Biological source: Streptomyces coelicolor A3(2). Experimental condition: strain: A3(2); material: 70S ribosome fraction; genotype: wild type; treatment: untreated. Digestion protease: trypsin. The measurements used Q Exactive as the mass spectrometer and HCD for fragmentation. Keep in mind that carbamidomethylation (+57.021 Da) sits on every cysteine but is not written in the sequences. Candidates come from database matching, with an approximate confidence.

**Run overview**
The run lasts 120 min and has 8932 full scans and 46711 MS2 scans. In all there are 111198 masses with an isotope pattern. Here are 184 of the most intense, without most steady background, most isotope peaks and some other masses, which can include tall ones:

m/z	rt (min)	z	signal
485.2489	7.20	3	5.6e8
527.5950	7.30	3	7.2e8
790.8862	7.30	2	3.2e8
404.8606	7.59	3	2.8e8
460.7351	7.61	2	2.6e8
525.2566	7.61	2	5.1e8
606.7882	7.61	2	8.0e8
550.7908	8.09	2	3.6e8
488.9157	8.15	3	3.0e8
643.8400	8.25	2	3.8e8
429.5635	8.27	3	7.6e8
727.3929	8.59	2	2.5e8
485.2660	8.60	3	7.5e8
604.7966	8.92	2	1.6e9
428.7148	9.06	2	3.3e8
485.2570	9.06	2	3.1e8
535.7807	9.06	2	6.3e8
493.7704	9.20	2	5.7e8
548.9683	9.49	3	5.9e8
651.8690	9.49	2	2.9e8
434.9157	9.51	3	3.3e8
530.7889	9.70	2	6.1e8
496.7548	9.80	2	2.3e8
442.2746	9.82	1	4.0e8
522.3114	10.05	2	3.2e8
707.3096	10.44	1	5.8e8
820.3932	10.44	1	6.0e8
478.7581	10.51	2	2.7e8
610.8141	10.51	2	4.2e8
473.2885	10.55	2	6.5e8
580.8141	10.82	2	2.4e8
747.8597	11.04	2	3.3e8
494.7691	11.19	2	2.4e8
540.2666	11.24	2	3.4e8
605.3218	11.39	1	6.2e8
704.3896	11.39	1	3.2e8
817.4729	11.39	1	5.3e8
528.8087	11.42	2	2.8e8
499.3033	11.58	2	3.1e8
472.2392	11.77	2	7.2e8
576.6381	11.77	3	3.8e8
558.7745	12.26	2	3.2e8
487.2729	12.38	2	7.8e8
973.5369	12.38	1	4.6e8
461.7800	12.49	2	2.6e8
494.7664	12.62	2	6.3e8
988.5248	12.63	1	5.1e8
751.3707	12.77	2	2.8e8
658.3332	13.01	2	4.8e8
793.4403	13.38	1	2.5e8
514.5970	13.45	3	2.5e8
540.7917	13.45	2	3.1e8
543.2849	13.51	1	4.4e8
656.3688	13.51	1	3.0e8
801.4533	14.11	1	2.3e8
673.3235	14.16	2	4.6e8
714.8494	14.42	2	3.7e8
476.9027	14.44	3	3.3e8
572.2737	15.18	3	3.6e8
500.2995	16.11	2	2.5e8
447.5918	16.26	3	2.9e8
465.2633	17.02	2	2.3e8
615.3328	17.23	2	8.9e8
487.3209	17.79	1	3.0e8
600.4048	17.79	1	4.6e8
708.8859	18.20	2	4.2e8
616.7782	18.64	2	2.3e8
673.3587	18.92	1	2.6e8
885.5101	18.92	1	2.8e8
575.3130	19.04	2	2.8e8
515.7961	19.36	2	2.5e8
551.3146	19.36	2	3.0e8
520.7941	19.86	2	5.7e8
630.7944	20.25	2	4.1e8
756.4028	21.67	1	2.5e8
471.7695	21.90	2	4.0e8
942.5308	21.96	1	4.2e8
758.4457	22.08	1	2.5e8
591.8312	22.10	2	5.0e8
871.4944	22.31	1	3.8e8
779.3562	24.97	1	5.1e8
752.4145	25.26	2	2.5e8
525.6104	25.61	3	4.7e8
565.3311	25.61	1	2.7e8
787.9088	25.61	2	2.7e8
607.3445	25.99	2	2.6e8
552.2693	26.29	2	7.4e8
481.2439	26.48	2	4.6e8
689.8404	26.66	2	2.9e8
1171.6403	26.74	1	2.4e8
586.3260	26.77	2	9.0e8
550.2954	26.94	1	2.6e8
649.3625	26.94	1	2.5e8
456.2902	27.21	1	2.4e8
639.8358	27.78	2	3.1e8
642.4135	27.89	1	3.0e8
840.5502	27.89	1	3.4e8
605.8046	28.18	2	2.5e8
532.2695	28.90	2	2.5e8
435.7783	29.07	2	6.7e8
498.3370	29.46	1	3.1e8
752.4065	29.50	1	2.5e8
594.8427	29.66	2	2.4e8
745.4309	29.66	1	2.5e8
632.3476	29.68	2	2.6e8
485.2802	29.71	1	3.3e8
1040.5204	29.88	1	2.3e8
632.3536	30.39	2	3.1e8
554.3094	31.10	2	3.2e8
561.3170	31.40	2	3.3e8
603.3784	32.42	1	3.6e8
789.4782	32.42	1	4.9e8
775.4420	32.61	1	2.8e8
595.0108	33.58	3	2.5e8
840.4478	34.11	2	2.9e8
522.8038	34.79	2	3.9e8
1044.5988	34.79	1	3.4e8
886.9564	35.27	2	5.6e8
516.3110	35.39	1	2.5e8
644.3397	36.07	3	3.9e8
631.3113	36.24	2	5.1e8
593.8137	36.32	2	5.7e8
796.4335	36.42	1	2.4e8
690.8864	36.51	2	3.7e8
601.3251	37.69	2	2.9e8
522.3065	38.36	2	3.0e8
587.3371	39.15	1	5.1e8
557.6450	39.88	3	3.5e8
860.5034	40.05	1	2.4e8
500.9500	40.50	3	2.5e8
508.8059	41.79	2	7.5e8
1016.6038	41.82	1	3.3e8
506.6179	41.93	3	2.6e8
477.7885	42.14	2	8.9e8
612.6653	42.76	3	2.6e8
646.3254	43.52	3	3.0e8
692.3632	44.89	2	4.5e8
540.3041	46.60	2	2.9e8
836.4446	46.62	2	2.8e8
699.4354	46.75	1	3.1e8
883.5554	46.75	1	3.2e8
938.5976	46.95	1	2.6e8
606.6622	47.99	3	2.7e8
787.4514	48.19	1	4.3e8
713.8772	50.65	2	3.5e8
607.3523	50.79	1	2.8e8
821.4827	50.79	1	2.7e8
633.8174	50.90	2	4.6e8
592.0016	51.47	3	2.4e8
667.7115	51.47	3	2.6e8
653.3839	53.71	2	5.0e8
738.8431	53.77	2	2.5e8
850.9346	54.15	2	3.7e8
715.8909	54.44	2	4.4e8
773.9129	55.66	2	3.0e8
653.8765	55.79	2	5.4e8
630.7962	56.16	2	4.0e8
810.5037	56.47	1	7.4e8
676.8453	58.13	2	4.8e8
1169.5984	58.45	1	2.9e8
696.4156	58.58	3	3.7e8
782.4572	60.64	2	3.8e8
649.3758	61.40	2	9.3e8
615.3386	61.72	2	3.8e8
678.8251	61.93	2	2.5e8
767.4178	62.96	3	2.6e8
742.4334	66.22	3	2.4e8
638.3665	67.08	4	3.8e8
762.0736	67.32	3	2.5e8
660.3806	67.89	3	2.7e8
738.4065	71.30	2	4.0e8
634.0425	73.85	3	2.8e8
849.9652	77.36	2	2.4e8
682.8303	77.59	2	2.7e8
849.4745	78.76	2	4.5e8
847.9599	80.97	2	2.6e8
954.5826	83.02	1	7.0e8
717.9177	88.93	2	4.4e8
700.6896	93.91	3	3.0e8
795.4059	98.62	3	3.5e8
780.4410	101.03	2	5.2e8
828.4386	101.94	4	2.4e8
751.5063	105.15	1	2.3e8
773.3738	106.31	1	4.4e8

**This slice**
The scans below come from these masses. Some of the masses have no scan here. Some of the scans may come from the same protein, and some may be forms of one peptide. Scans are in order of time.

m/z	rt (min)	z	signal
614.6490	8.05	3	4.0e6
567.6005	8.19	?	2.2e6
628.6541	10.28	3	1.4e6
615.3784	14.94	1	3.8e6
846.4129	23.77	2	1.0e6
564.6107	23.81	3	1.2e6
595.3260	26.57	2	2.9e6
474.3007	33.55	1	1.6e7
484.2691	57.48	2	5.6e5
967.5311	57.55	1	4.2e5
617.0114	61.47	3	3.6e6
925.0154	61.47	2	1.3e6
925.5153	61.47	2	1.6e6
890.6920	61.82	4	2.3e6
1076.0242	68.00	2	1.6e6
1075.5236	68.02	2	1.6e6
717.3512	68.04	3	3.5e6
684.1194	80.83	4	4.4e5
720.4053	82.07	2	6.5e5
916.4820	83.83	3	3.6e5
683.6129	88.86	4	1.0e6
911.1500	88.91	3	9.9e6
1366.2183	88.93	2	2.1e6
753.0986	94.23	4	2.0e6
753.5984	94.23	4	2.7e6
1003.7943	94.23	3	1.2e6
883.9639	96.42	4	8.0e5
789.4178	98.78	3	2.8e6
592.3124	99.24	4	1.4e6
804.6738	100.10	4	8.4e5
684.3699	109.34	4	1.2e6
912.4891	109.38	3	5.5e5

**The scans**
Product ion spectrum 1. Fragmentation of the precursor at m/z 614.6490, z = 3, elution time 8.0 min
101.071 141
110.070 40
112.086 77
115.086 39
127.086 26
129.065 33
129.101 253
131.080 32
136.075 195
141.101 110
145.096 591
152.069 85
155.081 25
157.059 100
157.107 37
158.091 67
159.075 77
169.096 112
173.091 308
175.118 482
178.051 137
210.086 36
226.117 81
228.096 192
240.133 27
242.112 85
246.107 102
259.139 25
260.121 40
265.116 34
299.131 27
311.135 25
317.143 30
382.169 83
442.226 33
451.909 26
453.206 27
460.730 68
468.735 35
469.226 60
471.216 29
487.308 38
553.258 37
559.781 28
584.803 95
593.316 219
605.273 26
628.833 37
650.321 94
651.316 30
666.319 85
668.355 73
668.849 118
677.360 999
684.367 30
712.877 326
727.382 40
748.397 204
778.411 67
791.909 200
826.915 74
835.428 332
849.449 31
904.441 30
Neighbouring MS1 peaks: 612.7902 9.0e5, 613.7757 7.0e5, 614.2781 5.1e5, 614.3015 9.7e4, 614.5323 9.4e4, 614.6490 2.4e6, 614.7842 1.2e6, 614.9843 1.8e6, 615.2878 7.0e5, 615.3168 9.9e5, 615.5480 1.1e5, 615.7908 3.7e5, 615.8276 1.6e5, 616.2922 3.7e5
Annotated peaks: {"175.118": "y1 +R", "487.308": "y4 +VGR", "593.316": "y11²⁺", "628.833": "y12²⁺ +A", "677.360": "y13²⁺ +P", "712.877": "y14²⁺ +A", "748.397": "y15²⁺ +A", "791.909": "y16²⁺ +S", "835.428": "y17²⁺ +S", "173.091": "b2 +TA", "260.121": "b3 +S", "157.107": "y1-H2O", "158.091": "y1-NH3", "727.382": "y7-NH3", "584.803": "y11-NH3²⁺", "668.355": "y13-H2O²⁺", "668.849": "y13-NH3²⁺", "826.915": "y17-NH3²⁺", "155.081": "b2-H2O", "242.112": "b3-H2O", "471.216": "b6-H2O", "145.096": "a2", "101.071": "int. GA-CO", "129.065": "int. GA", "131.080": "int. AS-CO", "141.101": "int. AP-CO", "159.075": "int. AS", "169.096": "int. AP", "228.096": "int. ASS-H2O", "240.133": "int. AAP", "246.107": "int. ASS", "317.143": "int. ASSA", "442.226": "int. PSEK", "112.086": "imm(R-NH3)"}
Hits:
* TASSAAPAPSEKGAEVGRR: 99%
Source protein: Transferase (SCO1759, Q9EWW7)

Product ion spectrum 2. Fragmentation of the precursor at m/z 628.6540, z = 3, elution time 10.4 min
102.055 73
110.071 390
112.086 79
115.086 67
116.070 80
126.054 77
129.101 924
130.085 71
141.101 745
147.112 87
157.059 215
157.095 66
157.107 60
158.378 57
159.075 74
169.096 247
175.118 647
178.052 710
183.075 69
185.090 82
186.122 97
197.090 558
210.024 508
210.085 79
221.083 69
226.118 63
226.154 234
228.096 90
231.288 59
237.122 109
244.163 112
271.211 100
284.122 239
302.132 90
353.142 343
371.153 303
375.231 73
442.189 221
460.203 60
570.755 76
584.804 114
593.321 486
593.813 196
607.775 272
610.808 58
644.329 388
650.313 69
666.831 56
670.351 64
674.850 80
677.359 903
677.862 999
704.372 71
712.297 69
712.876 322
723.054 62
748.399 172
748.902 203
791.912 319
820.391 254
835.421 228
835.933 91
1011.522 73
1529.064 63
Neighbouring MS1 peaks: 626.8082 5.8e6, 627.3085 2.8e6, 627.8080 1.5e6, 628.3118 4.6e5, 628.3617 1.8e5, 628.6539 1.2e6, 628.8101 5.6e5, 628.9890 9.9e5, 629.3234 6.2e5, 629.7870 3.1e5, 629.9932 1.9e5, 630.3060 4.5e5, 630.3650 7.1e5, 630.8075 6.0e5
Compared with scan 1, the neutral mass is about 42.01 Da heavier. Shared peaks include that scan's y1, y11²⁺, y13²⁺, y14²⁺, y15²⁺, y16²⁺ and y17²⁺. Shifted by that mass: that scan's b3 to 302.132.
Annotated peaks: {"175.118": "y1 +R", "244.163": "y4²⁺ +VGR", "593.321": "y11²⁺", "677.359": "y13²⁺ +PA", "712.876": "y14²⁺ +A", "748.399": "y15²⁺ +A", "791.912": "y16²⁺ +S", "835.421": "y17²⁺ +S", "302.132": "b3 +(+42.01)-TAS", "460.203": "b5 +SA", "157.107": "y1-H2O", "670.351": "y6-NH3", "584.804": "y11-NH3²⁺", "704.372": "y14-NH3²⁺", "197.090": "b2-H2O", "284.122": "b3-H2O", "371.153": "b4-H2O", "442.189": "b5-H2O", "116.070": "a1", "102.055": "imm(E)", "112.086": "imm(R-NH3)", "677.862": "y13²⁺+i", "748.902": "y15²⁺+i"}
Hits:
* (+42.01)-TASSAAPAPSEKGAEVGRR: 90%
Source protein: Transferase (SCO1759, Q9EWW7)

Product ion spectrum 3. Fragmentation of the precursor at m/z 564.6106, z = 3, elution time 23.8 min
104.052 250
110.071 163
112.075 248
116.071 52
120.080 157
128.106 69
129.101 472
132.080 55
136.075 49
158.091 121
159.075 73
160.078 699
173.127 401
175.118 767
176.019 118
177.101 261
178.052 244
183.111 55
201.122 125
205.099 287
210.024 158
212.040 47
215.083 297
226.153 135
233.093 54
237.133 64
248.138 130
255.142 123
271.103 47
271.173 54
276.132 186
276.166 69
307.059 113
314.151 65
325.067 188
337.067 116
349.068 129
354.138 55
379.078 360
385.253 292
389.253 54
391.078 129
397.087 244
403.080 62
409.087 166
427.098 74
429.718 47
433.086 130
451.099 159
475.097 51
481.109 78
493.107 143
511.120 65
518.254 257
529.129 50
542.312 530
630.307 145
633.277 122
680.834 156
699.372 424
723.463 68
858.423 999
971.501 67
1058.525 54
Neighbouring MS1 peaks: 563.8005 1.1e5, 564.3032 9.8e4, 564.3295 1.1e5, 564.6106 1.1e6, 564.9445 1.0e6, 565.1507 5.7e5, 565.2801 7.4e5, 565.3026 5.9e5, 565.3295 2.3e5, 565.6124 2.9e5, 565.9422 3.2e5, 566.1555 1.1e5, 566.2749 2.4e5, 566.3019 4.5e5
Annotated peaks: {"175.118": "y1 +R", "518.254": "y4 +EVD", "633.277": "y5 +D", "858.423": "y7 +PK", "429.718": "y7²⁺", "971.501": "y8 +L", "1058.525": "y9 +S", "630.307": "y12²⁺ +GGS", "680.834": "y13²⁺ +T", "233.093": "b2 +MT", "158.091": "y1-NH3", "215.083": "b2-H2O", "314.151": "b3-H2O", "205.099": "a2", "104.052": "imm(M)"}
Hits:
* MTVTGGSSLPKDEVDR: 99%
Source protein: Chaperone protein DnaK (dnaK, Q05558)

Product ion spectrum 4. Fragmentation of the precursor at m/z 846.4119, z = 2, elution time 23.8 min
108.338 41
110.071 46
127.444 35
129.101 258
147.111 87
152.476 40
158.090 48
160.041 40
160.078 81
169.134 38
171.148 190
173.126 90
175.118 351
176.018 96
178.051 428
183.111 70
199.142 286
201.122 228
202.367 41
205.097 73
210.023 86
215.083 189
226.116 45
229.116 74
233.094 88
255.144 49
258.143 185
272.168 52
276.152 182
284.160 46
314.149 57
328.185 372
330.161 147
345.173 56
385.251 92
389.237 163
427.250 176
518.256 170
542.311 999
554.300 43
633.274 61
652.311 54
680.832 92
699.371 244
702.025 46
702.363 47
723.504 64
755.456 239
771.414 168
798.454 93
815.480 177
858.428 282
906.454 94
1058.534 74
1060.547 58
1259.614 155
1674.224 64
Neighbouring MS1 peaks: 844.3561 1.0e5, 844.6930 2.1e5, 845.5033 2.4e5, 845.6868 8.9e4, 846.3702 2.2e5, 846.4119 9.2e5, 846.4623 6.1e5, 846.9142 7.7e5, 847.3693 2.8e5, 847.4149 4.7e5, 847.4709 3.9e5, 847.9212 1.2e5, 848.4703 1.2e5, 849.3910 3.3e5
The same neutral mass as scan 3, in a different charge state and at about the same time. Recurring here: that scan's b2, y1, y4, y5, y7, y9 and y13²⁺.
Annotated peaks: {"175.118": "y1 +R", "518.256": "y4 +EVD", "633.274": "y5 +D", "858.428": "y7 +PK", "1058.534": "y9 +SL", "1259.614": "y12 +GGS", "680.832": "y13²⁺ +T", "233.094": "b2 +MT", "652.311": "b13²⁺", "158.090": "y1-NH3", "215.083": "b2-H2O", "314.149": "b3-H2O", "205.097": "a2", "258.143": "int. VTG", "345.173": "int. GSSL"}
Hits:
* MTVTGGSSLPKDEVDR: 99%
Source protein: Chaperone protein DnaK (dnaK, Q05558)

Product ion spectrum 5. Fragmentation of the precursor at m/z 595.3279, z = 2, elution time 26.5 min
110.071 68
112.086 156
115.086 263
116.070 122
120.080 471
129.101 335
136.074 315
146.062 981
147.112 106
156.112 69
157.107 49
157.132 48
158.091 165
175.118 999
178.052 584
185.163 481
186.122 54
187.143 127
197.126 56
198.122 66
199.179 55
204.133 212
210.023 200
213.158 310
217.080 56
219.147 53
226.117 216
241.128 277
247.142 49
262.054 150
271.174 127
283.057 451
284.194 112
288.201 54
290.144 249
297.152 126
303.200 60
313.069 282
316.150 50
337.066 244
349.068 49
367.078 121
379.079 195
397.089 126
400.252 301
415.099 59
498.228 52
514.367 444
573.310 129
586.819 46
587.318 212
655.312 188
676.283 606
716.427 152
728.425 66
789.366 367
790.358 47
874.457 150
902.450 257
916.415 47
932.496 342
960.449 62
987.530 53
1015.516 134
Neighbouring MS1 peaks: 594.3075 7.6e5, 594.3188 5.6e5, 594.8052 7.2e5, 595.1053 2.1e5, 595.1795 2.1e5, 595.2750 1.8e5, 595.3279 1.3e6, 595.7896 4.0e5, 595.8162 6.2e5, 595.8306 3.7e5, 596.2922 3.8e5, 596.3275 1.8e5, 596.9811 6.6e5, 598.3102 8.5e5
Annotated peaks: {"175.118": "y1 +R", "288.201": "y2 +I", "514.367": "y4 +LI", "716.427": "y6 +SD", "932.496": "y8 +SE", "676.283": "b6", "789.366": "b7 +L", "902.450": "b8 +I", "157.107": "y1-H2O", "158.091": "y1-NH3", "271.174": "y2-NH3", "241.128": "b2-NH3", "874.457": "a8", "316.150": "int. SDL", "112.086": "imm(R-NH3)"}
Hits:
* TRSESDLIIR: 99%
Source protein: Isoprenyl transferase 2 (uppS2, Q9XA06)

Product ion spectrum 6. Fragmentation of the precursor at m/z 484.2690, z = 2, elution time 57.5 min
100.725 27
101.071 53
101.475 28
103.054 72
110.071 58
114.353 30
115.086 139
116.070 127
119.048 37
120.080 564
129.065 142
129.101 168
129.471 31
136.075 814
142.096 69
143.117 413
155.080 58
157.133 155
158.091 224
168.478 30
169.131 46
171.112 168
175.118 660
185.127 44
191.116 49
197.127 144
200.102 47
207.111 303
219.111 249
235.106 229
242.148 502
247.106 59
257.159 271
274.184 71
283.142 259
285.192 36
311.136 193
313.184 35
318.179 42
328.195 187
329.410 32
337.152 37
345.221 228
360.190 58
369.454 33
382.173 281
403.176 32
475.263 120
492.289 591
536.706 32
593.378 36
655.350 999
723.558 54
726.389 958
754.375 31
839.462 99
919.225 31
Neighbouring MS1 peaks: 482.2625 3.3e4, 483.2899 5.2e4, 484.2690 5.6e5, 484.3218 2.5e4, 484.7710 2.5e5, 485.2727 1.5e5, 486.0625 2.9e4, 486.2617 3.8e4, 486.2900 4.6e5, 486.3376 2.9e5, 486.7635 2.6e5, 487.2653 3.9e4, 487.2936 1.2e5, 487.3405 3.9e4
Annotated peaks: {"175.118": "y1 +R", "274.184": "y2 +V", "345.221": "y3 +A", "492.289": "y4 +F", "655.350": "y5 +Y", "726.389": "y6 +A", "839.462": "y7 +L", "129.065": "b2 +AG", "242.148": "b3 +L", "313.184": "b4 +A", "158.091": "y1-NH3", "257.159": "y2-NH3", "328.195": "y3-NH3", "101.071": "a2", "285.192": "a4", "475.263": "precursor-H2O²⁺", "143.117": "int. GL-CO", "157.133": "int. LA-CO", "171.112": "int. GL", "185.127": "int. LA", "191.116": "int. FA-CO", "207.111": "int. AY-CO", "219.111": "int. FA", "235.106": "int. AY", "283.142": "int. YF-CO", "311.136": "int. YF", "318.179": "int. FAV", "382.173": "int. AYF", "120.080": "imm(F)", "136.075": "imm(Y)"}
Hits:
* AGLAYFAVR: 99%
Source protein: Transferase (SCO1759, Q9EWW7)

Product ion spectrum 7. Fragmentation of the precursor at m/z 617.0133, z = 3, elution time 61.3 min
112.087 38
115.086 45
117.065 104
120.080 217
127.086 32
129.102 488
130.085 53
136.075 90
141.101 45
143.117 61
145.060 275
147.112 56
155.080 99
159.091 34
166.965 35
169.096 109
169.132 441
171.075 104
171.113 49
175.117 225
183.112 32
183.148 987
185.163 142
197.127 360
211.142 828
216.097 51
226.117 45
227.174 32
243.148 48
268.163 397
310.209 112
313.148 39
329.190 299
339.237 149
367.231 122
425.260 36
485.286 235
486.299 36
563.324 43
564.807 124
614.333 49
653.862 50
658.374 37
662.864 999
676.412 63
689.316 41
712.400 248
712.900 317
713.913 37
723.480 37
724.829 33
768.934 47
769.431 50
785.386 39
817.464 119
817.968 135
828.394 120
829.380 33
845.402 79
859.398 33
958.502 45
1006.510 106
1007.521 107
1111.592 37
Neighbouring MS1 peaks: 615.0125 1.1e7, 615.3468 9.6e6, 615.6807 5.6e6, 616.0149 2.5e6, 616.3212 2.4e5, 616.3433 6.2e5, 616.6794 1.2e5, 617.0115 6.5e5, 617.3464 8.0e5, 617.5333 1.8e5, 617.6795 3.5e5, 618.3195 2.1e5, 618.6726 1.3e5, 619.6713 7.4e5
Annotated peaks: {"175.117": "y1 +R", "329.190": "y3 +PG", "485.286": "y4 +R", "243.148": "y4²⁺", "845.402": "y8", "958.502": "y9 +L", "564.807": "y11²⁺ +AV", "614.333": "y12²⁺ +V", "662.864": "y13²⁺ +P", "712.400": "y14²⁺ +V", "768.934": "y15²⁺ +I", "817.464": "y16²⁺ +P", "145.060": "b2 +SG", "216.097": "b3 +A", "313.148": "b4 +P", "828.394": "y8-NH3", "1111.592": "y11-NH3", "653.862": "y13-H2O²⁺", "117.065": "a2", "226.117": "int. GAP", "268.163": "int. PVA", "310.209": "int. PIV", "367.231": "int. VPVA", "112.087": "imm(R-NH3)", "712.900": "y14²⁺+i", "769.431": "y15²⁺+i", "817.968": "y16²⁺+i"}
Hits:
* SGAPIVPVAVLGSTDRPGR: 99%
Source protein: Transferase (SCO1759, Q9EWW7)

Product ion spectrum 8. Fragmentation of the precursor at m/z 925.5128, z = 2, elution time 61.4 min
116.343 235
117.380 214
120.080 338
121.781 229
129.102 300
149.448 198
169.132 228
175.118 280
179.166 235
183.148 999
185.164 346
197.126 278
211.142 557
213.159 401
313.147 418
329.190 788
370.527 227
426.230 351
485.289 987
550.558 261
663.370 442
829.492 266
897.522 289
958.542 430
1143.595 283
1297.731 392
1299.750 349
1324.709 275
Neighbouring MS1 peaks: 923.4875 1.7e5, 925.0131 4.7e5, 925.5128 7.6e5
Annotated peaks: {"175.118": "y1 +R", "329.190": "y3 +PG", "485.289": "y4 +R", "1324.709": "y13", "313.147": "b4", "426.230": "b5 +I"}
Hits:
* SGAPIVPVAVLGSTDRPGR via the M+1 peak: 90%
Source protein: Transferase (SCO1759, Q9EWW7)

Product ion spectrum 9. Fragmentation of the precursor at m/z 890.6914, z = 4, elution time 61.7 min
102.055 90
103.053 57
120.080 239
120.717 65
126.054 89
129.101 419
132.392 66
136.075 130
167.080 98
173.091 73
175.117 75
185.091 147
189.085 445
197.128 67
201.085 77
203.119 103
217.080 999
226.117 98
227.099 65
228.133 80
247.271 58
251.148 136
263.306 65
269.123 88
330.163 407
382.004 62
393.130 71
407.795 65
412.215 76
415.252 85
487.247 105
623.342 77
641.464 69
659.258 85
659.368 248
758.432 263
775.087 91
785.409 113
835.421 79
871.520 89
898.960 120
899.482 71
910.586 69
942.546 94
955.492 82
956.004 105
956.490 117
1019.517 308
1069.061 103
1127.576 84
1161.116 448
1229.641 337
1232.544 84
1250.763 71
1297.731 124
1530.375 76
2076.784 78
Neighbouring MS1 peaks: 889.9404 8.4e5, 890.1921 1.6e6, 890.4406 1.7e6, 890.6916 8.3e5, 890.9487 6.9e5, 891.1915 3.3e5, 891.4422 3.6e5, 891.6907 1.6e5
Annotated peaks: {"623.342": "y5", "785.409": "y13²⁺", "898.960": "y15²⁺ +QV", "955.492": "y16²⁺ +I", "1019.517": "y17²⁺ +Q", "1069.061": "y18²⁺ +V", "1161.116": "y20²⁺ +PS", "217.080": "b2 +SE", "330.163": "b3 +I", "129.101": "y1-H2O", "189.085": "a2", "412.215": "int. QPSV", "102.055": "imm(E)", "120.080": "imm(F)", "136.075": "imm(Y)"}
Hits:
* SEIFTTAEDNQPSVQIQVYQGEREIAAYNKK via the M+3 peak: 85%
Source protein: Chaperone protein DnaK (dnaK, Q05558)

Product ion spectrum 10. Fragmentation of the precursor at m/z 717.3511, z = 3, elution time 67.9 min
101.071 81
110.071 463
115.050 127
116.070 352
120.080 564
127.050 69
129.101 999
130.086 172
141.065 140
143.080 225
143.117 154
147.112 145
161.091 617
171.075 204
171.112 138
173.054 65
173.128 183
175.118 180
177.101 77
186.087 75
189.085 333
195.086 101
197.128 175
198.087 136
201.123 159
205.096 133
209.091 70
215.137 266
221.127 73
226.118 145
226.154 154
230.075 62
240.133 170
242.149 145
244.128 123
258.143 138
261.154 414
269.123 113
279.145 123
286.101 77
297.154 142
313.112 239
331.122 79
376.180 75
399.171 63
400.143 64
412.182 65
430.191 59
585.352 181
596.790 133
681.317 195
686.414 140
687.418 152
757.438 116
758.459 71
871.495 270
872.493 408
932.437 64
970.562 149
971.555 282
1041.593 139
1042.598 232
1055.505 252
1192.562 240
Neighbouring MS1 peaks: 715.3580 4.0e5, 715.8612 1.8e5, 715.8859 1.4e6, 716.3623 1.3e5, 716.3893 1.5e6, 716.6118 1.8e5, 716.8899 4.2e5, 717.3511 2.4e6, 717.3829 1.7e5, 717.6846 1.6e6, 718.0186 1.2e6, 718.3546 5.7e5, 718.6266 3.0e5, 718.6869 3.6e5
Annotated peaks: {"147.112": "y1 +K", "261.154": "y2 +N", "376.180": "y3 +D", "681.317": "y6 +SFA", "1055.505": "y10", "1192.562": "y11 +H", "596.790": "y11²⁺", "189.085": "b2 +TS", "129.101": "y1-H2O", "130.086": "y1-NH3", "244.128": "y2-NH3", "430.191": "y4-NH3", "171.075": "b2-H2O", "286.101": "b3-H2O", "400.143": "b5-H2O", "161.091": "a2", "230.075": "int. DGG", "240.133": "int. GTV-H2O", "242.149": "int. VAA", "258.143": "int. GTV", "331.122": "int. DGGT", "399.171": "int. HGGF", "110.071": "imm(H)", "120.080": "imm(F)"}
Hits:
* TSDGGTVVAAVHGGFISFADNK: 90%
Source protein: ATP synthase epsilon chain (atpC, P0A2Z6)
Another precursor seems to contribute: FGGQAVNAGEILVR (2+), giving y1 175.118, b2 205.096, y6 686.414, y8 871.495, y9 970.562, y10 1041.593

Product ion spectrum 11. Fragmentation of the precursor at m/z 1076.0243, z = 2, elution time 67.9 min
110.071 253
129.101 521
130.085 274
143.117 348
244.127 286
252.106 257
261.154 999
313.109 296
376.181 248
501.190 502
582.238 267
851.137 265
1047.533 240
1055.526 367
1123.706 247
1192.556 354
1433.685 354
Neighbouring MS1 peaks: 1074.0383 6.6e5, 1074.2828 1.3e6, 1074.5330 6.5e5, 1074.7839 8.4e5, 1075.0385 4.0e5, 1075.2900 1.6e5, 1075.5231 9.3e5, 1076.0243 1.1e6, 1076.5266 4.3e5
Annotated peaks: {"261.154": "y2 +NK", "376.181": "y3 +D", "1055.526": "y10", "1192.556": "y11 +H", "129.101": "y1-H2O", "130.085": "y1-NH3", "244.127": "y2-NH3", "501.190": "b6-H2O", "110.071": "imm(H)"}
Hits:
* TSDGGTVVAAVHGGFISFADNK via the M+1 peak: 60%
Source protein: ATP synthase epsilon chain (atpC, P0A2Z6), if the peptide is right

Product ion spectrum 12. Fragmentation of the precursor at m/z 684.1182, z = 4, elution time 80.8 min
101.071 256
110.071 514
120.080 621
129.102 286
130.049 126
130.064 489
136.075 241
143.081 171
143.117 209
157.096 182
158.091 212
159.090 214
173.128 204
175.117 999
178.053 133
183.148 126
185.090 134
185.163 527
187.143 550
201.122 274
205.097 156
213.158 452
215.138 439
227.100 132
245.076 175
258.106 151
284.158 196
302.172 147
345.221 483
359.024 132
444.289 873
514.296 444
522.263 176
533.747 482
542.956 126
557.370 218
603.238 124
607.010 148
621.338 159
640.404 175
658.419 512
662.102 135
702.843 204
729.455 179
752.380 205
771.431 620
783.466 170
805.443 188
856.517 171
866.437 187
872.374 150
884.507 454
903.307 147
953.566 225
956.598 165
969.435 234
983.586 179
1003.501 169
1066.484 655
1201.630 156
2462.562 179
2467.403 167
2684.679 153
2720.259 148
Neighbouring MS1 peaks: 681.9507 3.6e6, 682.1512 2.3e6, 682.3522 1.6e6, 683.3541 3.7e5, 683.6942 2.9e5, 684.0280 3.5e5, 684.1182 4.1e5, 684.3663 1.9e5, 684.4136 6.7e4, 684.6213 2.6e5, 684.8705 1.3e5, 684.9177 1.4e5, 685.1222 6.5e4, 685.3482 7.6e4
Annotated peaks: {"175.117": "y1 +R", "345.221": "y3 +VA", "444.289": "y4 +V", "557.370": "y5 +L", "658.419": "y6 +T", "729.455": "y7 +A", "143.081": "b2 +AA", "522.263": "b5 +ELH", "805.443": "b8 +VAL", "158.091": "y1-NH3", "640.404": "y6-H2O", "258.106": "int. AAD", "110.071": "imm(H)", "159.090": "imm(W)"}
Hits:
* AAELHVALVAADREVWSGEATLVVAR: 90%
Source protein: ATP synthase epsilon chain (atpC, P0A2Z6)

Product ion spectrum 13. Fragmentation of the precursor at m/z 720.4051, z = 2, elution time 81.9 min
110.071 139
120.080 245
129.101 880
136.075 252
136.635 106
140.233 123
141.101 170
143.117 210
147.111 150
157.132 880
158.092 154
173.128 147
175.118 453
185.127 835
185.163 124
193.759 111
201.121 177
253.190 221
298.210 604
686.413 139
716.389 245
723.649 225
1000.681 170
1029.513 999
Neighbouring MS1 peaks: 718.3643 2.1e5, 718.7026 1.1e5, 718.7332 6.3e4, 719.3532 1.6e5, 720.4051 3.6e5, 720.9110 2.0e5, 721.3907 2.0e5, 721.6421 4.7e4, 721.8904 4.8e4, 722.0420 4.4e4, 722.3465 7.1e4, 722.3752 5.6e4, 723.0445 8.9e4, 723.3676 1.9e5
Annotated peaks: {"175.118": "y1 +R", "716.389": "y6", "1029.513": "y9 +PTD", "185.127": "b2 +AI", "298.210": "b3 +I", "158.092": "y1-NH3", "157.132": "a2"}
Hits:
* AIILPTDADELLR: 90%
Source protein: Uncharacterized protein (SCO7018, Q9L037)

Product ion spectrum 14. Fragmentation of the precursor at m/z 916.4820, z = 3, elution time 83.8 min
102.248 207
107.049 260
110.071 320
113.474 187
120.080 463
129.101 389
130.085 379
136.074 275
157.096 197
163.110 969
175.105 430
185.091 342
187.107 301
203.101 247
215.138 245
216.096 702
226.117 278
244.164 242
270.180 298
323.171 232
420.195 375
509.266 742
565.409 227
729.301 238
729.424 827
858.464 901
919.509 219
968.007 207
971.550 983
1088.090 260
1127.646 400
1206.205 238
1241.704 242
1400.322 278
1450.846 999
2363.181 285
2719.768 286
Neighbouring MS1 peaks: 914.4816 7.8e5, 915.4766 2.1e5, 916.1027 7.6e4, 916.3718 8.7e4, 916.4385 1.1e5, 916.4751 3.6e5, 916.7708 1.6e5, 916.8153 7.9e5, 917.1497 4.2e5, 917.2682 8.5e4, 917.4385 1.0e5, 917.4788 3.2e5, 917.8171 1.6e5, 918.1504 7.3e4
Annotated peaks: {"729.424": "y7", "858.464": "y8 +E", "971.550": "y9 +L", "1127.646": "y11 +GV", "1450.846": "y14 +PLL", "203.101": "b2 +TT", "185.091": "b2-H2O", "175.105": "a2", "270.180": "int. IGV", "420.195": "int. PGHQ", "110.071": "imm(H)"}
Hits:
* TTSGDIGVM(+15.99)PGHQPLLGVLESGPVTIR: 60%
Source protein: ATP synthase epsilon chain (atpC, P0A2Z6), if the peptide is right

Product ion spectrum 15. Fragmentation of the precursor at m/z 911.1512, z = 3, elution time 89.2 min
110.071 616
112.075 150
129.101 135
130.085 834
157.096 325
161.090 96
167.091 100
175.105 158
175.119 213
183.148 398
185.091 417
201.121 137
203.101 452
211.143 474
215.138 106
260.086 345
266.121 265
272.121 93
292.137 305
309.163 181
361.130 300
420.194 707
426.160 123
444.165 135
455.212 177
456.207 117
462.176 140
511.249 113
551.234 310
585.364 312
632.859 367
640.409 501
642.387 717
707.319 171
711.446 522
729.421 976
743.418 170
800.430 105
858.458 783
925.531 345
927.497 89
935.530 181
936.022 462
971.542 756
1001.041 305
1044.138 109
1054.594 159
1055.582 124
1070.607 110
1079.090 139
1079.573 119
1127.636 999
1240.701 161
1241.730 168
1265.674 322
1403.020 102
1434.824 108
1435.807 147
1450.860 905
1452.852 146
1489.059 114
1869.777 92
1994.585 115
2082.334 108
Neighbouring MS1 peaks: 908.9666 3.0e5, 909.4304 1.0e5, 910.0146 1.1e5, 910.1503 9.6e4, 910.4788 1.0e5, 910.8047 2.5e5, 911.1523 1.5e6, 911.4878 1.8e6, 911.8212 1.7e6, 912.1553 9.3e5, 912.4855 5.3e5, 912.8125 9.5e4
Annotated peaks: {"175.119": "y1 +R", "585.364": "y5", "642.387": "y6 +G", "729.421": "y7 +S", "858.458": "y8 +E", "971.542": "y9 +L", "1070.607": "y10 +V", "1127.636": "y11 +G", "1240.701": "y12 +L", "1450.860": "y14 +PL", "935.530": "y18²⁺", "1001.041": "y19²⁺ +M", "1079.090": "y21²⁺ +GV", "203.101": "b2 +TT", "462.176": "b5 +SGD", "185.091": "b2-H2O", "272.121": "b3-H2O", "444.165": "b5-H2O", "175.105": "a2", "129.101": "int. GV-CO", "157.096": "int. GV", "183.148": "int. PL-CO", "201.121": "int. VT", "211.143": "int. PL", "215.138": "int. TI", "260.086": "int. SGD", "266.121": "int. HQ", "292.137": "int. PGH", "361.130": "int. TSGD", "420.194": "int. PGHQ", "110.071": "imm(H)"}
Hits:
* TTSGDIGVMPGHQPLLGVLESGPVTIR: 99%
Source protein: ATP synthase epsilon chain (atpC, P0A2Z6)

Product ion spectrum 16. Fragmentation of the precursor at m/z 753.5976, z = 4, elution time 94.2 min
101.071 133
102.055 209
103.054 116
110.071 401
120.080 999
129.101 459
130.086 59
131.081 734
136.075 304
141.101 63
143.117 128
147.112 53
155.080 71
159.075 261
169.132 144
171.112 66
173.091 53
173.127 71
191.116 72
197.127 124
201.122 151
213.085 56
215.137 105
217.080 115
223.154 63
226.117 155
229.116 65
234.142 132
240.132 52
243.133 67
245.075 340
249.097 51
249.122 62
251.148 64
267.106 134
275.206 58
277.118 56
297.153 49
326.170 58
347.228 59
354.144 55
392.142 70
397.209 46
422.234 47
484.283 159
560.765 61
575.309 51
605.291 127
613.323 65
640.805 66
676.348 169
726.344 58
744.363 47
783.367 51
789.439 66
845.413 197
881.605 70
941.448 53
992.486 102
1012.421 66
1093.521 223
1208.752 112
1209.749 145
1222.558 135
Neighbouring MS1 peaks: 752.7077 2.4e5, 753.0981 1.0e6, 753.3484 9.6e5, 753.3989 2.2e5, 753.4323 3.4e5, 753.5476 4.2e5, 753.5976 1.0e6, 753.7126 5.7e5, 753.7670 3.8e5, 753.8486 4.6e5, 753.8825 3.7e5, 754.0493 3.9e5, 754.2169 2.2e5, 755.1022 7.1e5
Annotated peaks: {"147.112": "y1 +K", "234.142": "y2 +S", "347.228": "y3 +I", "484.283": "y4 +H", "613.323": "y5 +E", "744.363": "y6 +M", "845.413": "y7 +T", "992.486": "y8 +F", "1093.521": "y9 +T", "1222.558": "y10 +E", "159.075": "b2 +SA", "726.344": "b7", "129.101": "y1-H2O", "130.086": "y1-NH3", "131.081": "a2", "173.127": "int. IS-CO", "197.127": "int. LT-H2O", "201.122": "int. IS", "215.137": "int. LT", "217.080": "int. DE-CO", "223.154": "int. HI-CO", "229.116": "int. DI", "243.133": "int. IE", "245.075": "int. DE", "249.097": "int. EH-H2O", "249.122": "int. TF", "251.148": "int. HI", "267.106": "int. EH", "277.118": "int. EF", "392.142": "int. DEF", "101.071": "imm(Q)", "102.055": "imm(E)", "110.071": "imm(H)", "120.080": "imm(F)"}
Hits:
* SALTEHSSQGGDIDEFIETFTMEHISK via the M+2 peak: 98%
Source protein: Isoprenyl transferase 2 (uppS2, Q9XA06)

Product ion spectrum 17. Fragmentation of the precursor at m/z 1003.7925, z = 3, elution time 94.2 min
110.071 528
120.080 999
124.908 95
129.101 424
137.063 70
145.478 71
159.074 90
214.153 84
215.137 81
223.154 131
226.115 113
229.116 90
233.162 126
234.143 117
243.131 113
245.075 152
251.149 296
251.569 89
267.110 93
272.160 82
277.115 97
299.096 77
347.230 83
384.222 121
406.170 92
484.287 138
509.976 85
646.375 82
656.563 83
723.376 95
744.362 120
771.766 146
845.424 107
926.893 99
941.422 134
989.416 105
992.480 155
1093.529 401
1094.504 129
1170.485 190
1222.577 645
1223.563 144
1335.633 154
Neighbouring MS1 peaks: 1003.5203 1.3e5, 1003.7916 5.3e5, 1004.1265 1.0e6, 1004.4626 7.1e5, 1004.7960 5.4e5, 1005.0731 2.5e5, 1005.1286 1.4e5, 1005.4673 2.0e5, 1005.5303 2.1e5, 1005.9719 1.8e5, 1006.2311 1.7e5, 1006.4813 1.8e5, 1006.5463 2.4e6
Annotated peaks: {"234.143": "y2 +SK", "347.230": "y3 +I", "484.287": "y4 +H", "744.362": "y6 +ME", "845.424": "y7 +T", "992.480": "y8 +F", "1093.529": "y9 +T", "1222.577": "y10 +E", "1335.633": "y11 +I", "159.074": "b2 +SA", "272.160": "b3 +L", "941.422": "b9", "1170.485": "b12 +GGD", "129.101": "y1-H2O", "215.137": "int. LT", "223.154": "int. HI-CO", "229.116": "int. DI", "243.131": "int. IE", "245.075": "int. DE", "251.149": "int. HI", "267.110": "int. EH", "277.115": "int. EF", "110.071": "imm(H)", "120.080": "imm(F)"}
Hits:
* SALTEHSSQGGDIDEFIETFTMEHISK: 90%
Source protein: Isoprenyl transferase 2 (uppS2, Q9XA06)

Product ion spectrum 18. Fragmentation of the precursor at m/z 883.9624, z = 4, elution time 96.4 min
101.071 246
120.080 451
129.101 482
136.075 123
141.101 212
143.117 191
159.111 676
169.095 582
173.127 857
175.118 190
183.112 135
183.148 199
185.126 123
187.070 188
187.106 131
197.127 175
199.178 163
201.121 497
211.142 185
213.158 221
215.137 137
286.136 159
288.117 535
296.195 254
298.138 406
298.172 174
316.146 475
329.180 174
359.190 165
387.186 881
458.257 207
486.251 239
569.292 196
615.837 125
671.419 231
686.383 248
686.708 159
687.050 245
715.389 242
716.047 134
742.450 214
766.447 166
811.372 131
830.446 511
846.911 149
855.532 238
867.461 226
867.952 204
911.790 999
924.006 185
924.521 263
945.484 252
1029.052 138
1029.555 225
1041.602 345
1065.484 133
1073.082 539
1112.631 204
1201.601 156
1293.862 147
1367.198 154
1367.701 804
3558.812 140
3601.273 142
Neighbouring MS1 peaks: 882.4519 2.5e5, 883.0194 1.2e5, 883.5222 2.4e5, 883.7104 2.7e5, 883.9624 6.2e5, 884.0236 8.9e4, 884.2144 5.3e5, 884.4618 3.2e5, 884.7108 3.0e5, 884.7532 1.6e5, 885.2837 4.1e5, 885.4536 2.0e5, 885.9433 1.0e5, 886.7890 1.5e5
Annotated peaks: {"175.118": "y1 +R", "671.419": "y6", "742.450": "y7 +A", "855.532": "y8 +I", "1041.602": "y10 +GE", "1112.631": "y11 +A", "1201.601": "y22²⁺", "1367.198": "y25²⁺ +PAY", "911.790": "y25³⁺", "201.121": "b2 +VT", "316.146": "b3 +D", "387.186": "b4 +A", "486.251": "b5 +V", "183.112": "b2-H2O", "298.138": "b3-H2O", "173.127": "a2", "359.190": "a4", "458.257": "a5", "286.136": "int. DAV", "288.117": "int. TDA", "298.172": "int. TVP", "329.180": "int. KEA", "101.071": "imm(Q)", "120.080": "imm(F)", "136.075": "imm(Y)", "1367.701": "y25²⁺+i"}
Hits:
* VTDAVITVPAYFNDAERQATKEAGEIAGLNVLR via the M+1 peak: 90%
Source protein: Chaperone protein DnaK (dnaK, Q05558)

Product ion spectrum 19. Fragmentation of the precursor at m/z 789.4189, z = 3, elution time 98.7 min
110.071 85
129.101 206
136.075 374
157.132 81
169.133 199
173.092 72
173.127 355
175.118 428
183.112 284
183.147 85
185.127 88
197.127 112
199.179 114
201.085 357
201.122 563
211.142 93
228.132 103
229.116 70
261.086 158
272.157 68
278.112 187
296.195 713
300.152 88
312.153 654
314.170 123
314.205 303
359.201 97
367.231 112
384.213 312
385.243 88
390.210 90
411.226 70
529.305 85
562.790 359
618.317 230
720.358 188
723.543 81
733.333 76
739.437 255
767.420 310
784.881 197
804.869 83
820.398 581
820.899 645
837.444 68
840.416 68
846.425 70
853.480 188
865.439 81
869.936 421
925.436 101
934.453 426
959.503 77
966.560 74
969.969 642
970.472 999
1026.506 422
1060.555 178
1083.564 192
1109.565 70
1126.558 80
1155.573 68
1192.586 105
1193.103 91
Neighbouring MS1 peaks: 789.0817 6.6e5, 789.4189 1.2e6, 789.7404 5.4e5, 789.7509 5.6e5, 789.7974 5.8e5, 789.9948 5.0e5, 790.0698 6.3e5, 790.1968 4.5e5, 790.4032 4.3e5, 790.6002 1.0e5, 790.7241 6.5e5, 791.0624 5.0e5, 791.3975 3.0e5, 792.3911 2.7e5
Annotated peaks: {"175.118": "y1 +R", "767.420": "y6", "384.213": "y6²⁺", "562.790": "y9²⁺ +EID", "720.358": "y12²⁺ +LSD", "784.881": "y13²⁺ +E", "820.398": "y14²⁺ +A", "869.936": "y15²⁺ +V", "934.453": "y16²⁺ +E", "969.969": "y17²⁺ +A", "1026.506": "y18²⁺ +L", "1126.558": "y20²⁺ +SL", "201.122": "b2 +LS", "314.205": "b3 +L", "925.436": "y16-H2O²⁺", "183.112": "b2-H2O", "296.195": "b3-H2O", "173.127": "a2", "157.132": "int. LA-CO", "173.092": "int. AE-CO", "185.127": "int. LA", "201.085": "int. AE", "229.116": "int. EV", "300.152": "int. AEV", "314.170": "int. LAE", "385.243": "int. SLLA", "110.071": "imm(H)", "820.899": "y14²⁺+i", "970.472": "y17²⁺+i"}
Hits:
* LSLLAEVAELSDEIDVHRAER via the M+1 peak: 90%
Source protein: ATP synthase epsilon chain (atpC, P0A2Z6)

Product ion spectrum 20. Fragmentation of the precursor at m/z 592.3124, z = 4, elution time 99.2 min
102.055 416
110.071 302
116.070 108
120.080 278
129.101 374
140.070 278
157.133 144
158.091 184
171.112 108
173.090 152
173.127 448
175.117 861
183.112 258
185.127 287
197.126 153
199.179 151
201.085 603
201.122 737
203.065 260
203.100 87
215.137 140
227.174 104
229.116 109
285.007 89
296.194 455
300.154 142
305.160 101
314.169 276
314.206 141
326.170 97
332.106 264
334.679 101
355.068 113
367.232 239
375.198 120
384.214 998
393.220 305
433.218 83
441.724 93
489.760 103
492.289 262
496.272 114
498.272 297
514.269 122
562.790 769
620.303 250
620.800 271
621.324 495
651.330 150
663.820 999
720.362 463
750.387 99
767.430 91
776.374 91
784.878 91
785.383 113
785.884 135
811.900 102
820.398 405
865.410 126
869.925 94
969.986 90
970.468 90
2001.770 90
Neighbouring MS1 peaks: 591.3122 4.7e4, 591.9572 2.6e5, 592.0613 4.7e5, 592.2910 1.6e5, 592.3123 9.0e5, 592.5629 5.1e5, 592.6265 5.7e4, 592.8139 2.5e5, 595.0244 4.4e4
Annotated peaks: {"175.117": "y1 +R", "375.198": "y3 +AE", "334.679": "y5²⁺ +HR", "767.430": "y6 +V", "384.214": "y6²⁺", "441.724": "y7²⁺ +D", "498.272": "y8²⁺ +I", "562.790": "y9²⁺ +E", "620.303": "y10²⁺ +D", "663.820": "y11²⁺ +S", "720.362": "y12²⁺ +L", "784.878": "y13²⁺ +E", "820.398": "y14²⁺ +A", "869.925": "y15²⁺ +V", "969.986": "y17²⁺ +AE", "201.122": "b2 +LS", "314.206": "b3 +L", "158.091": "y1-NH3", "514.269": "y4-NH3", "651.330": "y5-NH3", "326.170": "y5-NH3²⁺", "750.387": "y6-NH3", "865.410": "y7-NH3", "433.218": "y7-NH3²⁺", "489.760": "y8-NH3²⁺", "776.374": "y13-NH3²⁺", "811.900": "y14-NH3²⁺", "183.112": "b2-H2O", "296.194": "b3-H2O", "173.127": "a2", "157.133": "int. LA-CO", "171.112": "int. VA", "173.090": "int. AE-CO", "185.127": "int. LA", "199.179": "int. LL-CO", "201.085": "int. AE", "203.065": "int. SD", "227.174": "int. LL", "229.116": "int. EV", "300.154": "int. AEV", "314.169": "int. LAE", "332.106": "int. SDE", "102.055": "imm(E)", "110.071": "imm(H)", "620.800": "y10²⁺+i", "785.383": "y13²⁺+i", "785.884": "y13²⁺+2i"}
Hits:
* LSLLAEVAELSDEIDVHRAER via the M+1 peak: 99%
Source protein: ATP synthase epsilon chain (atpC, P0A2Z6)

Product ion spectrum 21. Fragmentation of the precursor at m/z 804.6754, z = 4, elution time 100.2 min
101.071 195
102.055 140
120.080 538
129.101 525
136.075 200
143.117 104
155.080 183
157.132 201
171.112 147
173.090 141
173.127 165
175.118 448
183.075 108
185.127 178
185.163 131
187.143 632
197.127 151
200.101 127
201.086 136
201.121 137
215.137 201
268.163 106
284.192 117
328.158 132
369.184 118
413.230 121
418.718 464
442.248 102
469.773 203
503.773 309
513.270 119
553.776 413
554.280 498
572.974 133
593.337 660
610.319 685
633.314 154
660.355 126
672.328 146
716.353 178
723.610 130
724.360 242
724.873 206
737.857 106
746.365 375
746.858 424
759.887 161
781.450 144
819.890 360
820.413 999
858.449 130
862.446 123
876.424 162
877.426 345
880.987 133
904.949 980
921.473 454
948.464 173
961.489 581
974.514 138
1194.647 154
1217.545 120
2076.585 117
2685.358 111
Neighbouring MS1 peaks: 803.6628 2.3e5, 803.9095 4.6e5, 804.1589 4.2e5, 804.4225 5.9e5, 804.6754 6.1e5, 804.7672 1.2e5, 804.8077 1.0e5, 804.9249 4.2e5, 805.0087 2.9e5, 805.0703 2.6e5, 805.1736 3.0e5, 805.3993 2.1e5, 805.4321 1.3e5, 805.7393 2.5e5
Annotated peaks: {"175.118": "y1 +R", "593.337": "y5", "554.280": "y10²⁺", "633.314": "y12²⁺ +GT", "746.365": "y14²⁺ +PE", "819.890": "y15²⁺ +F", "876.424": "y16²⁺ +I", "904.949": "y17²⁺ +G", "961.489": "y18²⁺ +L", "781.450": "b9", "1194.647": "b14", "737.857": "y14-NH3²⁺", "2685.358": "y27-H2O", "101.071": "imm(Q)", "102.055": "imm(E)", "120.080": "imm(F)"}
Hits:
* AAIGQALGVLADGGVLGIFPEGTRGEGDFASLR via the M+1 peak: 90%
Source protein: Transferase (SCO1759, Q9EWW7)

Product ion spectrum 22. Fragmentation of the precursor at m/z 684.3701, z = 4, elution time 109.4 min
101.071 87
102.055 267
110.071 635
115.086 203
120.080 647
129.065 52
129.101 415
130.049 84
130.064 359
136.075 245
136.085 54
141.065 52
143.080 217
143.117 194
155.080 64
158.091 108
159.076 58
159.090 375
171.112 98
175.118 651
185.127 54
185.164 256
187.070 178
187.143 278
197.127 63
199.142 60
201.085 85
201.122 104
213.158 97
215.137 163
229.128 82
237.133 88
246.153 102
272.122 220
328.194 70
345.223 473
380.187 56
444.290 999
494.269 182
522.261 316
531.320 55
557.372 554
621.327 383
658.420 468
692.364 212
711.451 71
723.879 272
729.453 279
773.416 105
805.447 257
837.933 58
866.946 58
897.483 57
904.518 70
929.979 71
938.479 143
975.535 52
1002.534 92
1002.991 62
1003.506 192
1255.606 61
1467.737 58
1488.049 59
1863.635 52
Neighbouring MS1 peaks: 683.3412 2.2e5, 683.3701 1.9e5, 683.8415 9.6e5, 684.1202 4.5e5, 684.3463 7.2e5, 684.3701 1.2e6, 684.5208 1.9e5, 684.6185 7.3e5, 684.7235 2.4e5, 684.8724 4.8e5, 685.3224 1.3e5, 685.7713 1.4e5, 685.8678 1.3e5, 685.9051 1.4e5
Annotated peaks: {"175.118": "y1 +R", "246.153": "y2 +A", "345.223": "y3 +V", "444.290": "y4 +V", "557.372": "y5 +L", "658.420": "y6 +T", "729.453": "y7 +A", "1002.534": "y10 +SGE", "143.080": "b2 +AA", "272.122": "b3 +E", "522.261": "b5 +LH", "621.327": "b6 +V", "692.364": "b7 +A", "805.447": "b8 +L", "904.518": "b9 +V", "723.879": "b14²⁺", "773.416": "b15²⁺ +V", "938.479": "b18²⁺ +WSG", "1002.991": "b19²⁺ +E", "158.091": "y1-NH3", "229.128": "y2-NH3", "328.194": "y3-NH3", "711.451": "y7-H2O", "929.979": "b18-NH3²⁺", "115.086": "a2", "494.269": "a5", "143.117": "int. VA-CO", "159.076": "int. AD-CO", "171.112": "int. VA", "185.127": "int. AL", "185.164": "int. LV-CO", "187.070": "int. AD", "187.143": "int. TL-CO", "197.127": "int. TL-H2O", "199.142": "int. VV", "201.085": "int. AE", "213.158": "int. LV", "215.137": "int. TL", "237.133": "int. HV", "380.187": "int. ELH", "102.055": "imm(E)", "110.071": "imm(H)", "159.090": "imm(W)"}
Hits:
* AAELHVALVAADREVWSGEATLVVAR via the M+1 peak: 99%
Source protein: ATP synthase epsilon chain (atpC, P0A2Z6)

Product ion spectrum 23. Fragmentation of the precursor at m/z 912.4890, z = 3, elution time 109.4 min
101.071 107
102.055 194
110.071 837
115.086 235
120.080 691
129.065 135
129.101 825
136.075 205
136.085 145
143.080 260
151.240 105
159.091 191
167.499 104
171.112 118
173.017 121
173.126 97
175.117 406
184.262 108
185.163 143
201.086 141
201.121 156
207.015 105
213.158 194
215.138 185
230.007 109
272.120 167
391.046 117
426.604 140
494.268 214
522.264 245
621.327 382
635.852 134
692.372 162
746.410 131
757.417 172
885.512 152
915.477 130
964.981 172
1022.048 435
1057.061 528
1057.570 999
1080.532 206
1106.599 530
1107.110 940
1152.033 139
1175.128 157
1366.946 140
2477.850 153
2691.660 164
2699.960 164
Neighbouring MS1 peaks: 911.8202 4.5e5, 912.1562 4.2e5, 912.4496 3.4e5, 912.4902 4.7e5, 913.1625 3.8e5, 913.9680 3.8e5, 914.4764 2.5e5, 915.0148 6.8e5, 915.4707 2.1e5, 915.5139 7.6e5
Annotated peaks: {"175.117": "y1 +R", "915.477": "y17²⁺", "1057.061": "y20²⁺ +ALV", "1106.599": "y21²⁺ +V", "1175.128": "y22²⁺ +H", "143.080": "b2 +AA", "272.120": "b3 +E", "522.264": "b5 +LH", "621.327": "b6 +V", "692.372": "b7 +A", "1080.532": "b21-NH3²⁺", "115.086": "a2", "494.268": "a5", "102.055": "imm(E)", "110.071": "imm(H)", "159.091": "imm(W)", "1057.570": "y20²⁺+i"}
Hits:
* AAELHVALVAADREVWSGEATLVVAR via the M+2 peak: 90%
Source protein: ATP synthase epsilon chain (atpC, P0A2Z6)

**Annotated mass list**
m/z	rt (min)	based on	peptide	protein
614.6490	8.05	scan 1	TASSAAPAPSEKGAEVGRR	Transferase (Q9EWW7)
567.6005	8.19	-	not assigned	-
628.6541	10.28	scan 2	(+42.01)-TASSAAPAPSEKGAEVGRR	Transferase (Q9EWW7)
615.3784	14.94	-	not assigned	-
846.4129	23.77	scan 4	MTVTGGSSLPKDEVDR	dnaK
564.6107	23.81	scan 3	MTVTGGSSLPKDEVDR	dnaK
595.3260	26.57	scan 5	TRSESDLIIR	uppS2
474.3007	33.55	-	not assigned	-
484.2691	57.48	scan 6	AGLAYFAVR	Transferase (Q9EWW7)
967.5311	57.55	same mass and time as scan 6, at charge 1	AGLAYFAVR	Transferase (Q9EWW7)
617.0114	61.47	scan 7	SGAPIVPVAVLGSTDRPGR	Transferase (Q9EWW7)
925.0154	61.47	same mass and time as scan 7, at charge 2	SGAPIVPVAVLGSTDRPGR	Transferase (Q9EWW7)
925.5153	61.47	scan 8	SGAPIVPVAVLGSTDRPGR via the M+1 peak	Transferase (Q9EWW7)
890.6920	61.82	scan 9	SEIFTTAEDNQPSVQIQVYQGEREIAAYNKK via the M+3 peak	dnaK
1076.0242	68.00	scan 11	TSDGGTVVAAVHGGFISFADNK via the M+1 peak (uncertain)	atpC, if the peptide is right
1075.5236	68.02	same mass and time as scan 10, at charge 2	TSDGGTVVAAVHGGFISFADNK	atpC
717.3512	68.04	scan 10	TSDGGTVVAAVHGGFISFADNK	atpC
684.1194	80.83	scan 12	AAELHVALVAADREVWSGEATLVVAR	atpC
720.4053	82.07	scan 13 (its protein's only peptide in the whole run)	AIILPTDADELLR	Uncharacterized protein (Q9L037) (rests on one peptide)
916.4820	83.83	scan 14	TTSGDIGVM(+15.99)PGHQPLLGVLESGPVTIR (uncertain)	atpC, if the peptide is right
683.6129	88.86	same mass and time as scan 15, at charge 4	TTSGDIGVMPGHQPLLGVLESGPVTIR	atpC
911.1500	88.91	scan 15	TTSGDIGVMPGHQPLLGVLESGPVTIR	atpC
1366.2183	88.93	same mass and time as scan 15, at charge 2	TTSGDIGVMPGHQPLLGVLESGPVTIR	atpC
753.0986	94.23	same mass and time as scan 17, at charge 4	SALTEHSSQGGDIDEFIETFTMEHISK	uppS2
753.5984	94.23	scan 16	SALTEHSSQGGDIDEFIETFTMEHISK via the M+2 peak	uppS2
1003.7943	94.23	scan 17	SALTEHSSQGGDIDEFIETFTMEHISK	uppS2
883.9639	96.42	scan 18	VTDAVITVPAYFNDAERQATKEAGEIAGLNVLR via the M+1 peak	dnaK
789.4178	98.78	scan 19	LSLLAEVAELSDEIDVHRAER via the M+1 peak	atpC
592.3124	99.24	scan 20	LSLLAEVAELSDEIDVHRAER via the M+1 peak	atpC
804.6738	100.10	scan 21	AAIGQALGVLADGGVLGIFPEGTRGEGDFASLR via the M+1 peak	Transferase (Q9EWW7)
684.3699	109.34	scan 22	AAELHVALVAADREVWSGEATLVVAR via the M+1 peak	atpC
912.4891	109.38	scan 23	AAELHVALVAADREVWSGEATLVVAR via the M+2 peak	atpC

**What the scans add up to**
- Scans 1, 2, 6, 7, 8 and 21: 4 peptides of Transferase (SCO1759, Q9EWW7). These scans cover residues 2-20 and 102-162 of its 220 residues.
- Scans 3, 4, 9 and 18: 3 peptides of Chaperone protein DnaK (dnaK, Q05558). These scans cover residues 111-143, 394-424 and 470-485 of its 618 residues.
- Scans 5, 16 and 17: 2 peptides of Isoprenyl transferase 2 (uppS2, Q9XA06). These scans cover residues 166-192 and 198-207 of its 258 residues.
- Scans 10, 12, 15, 19, 20, 22 and 23: 4 peptides of ATP synthase epsilon chain (atpC, P0A2Z6). These scans cover residues 2-97 of its 124 residues. Scans 11 and 14 may belong here too.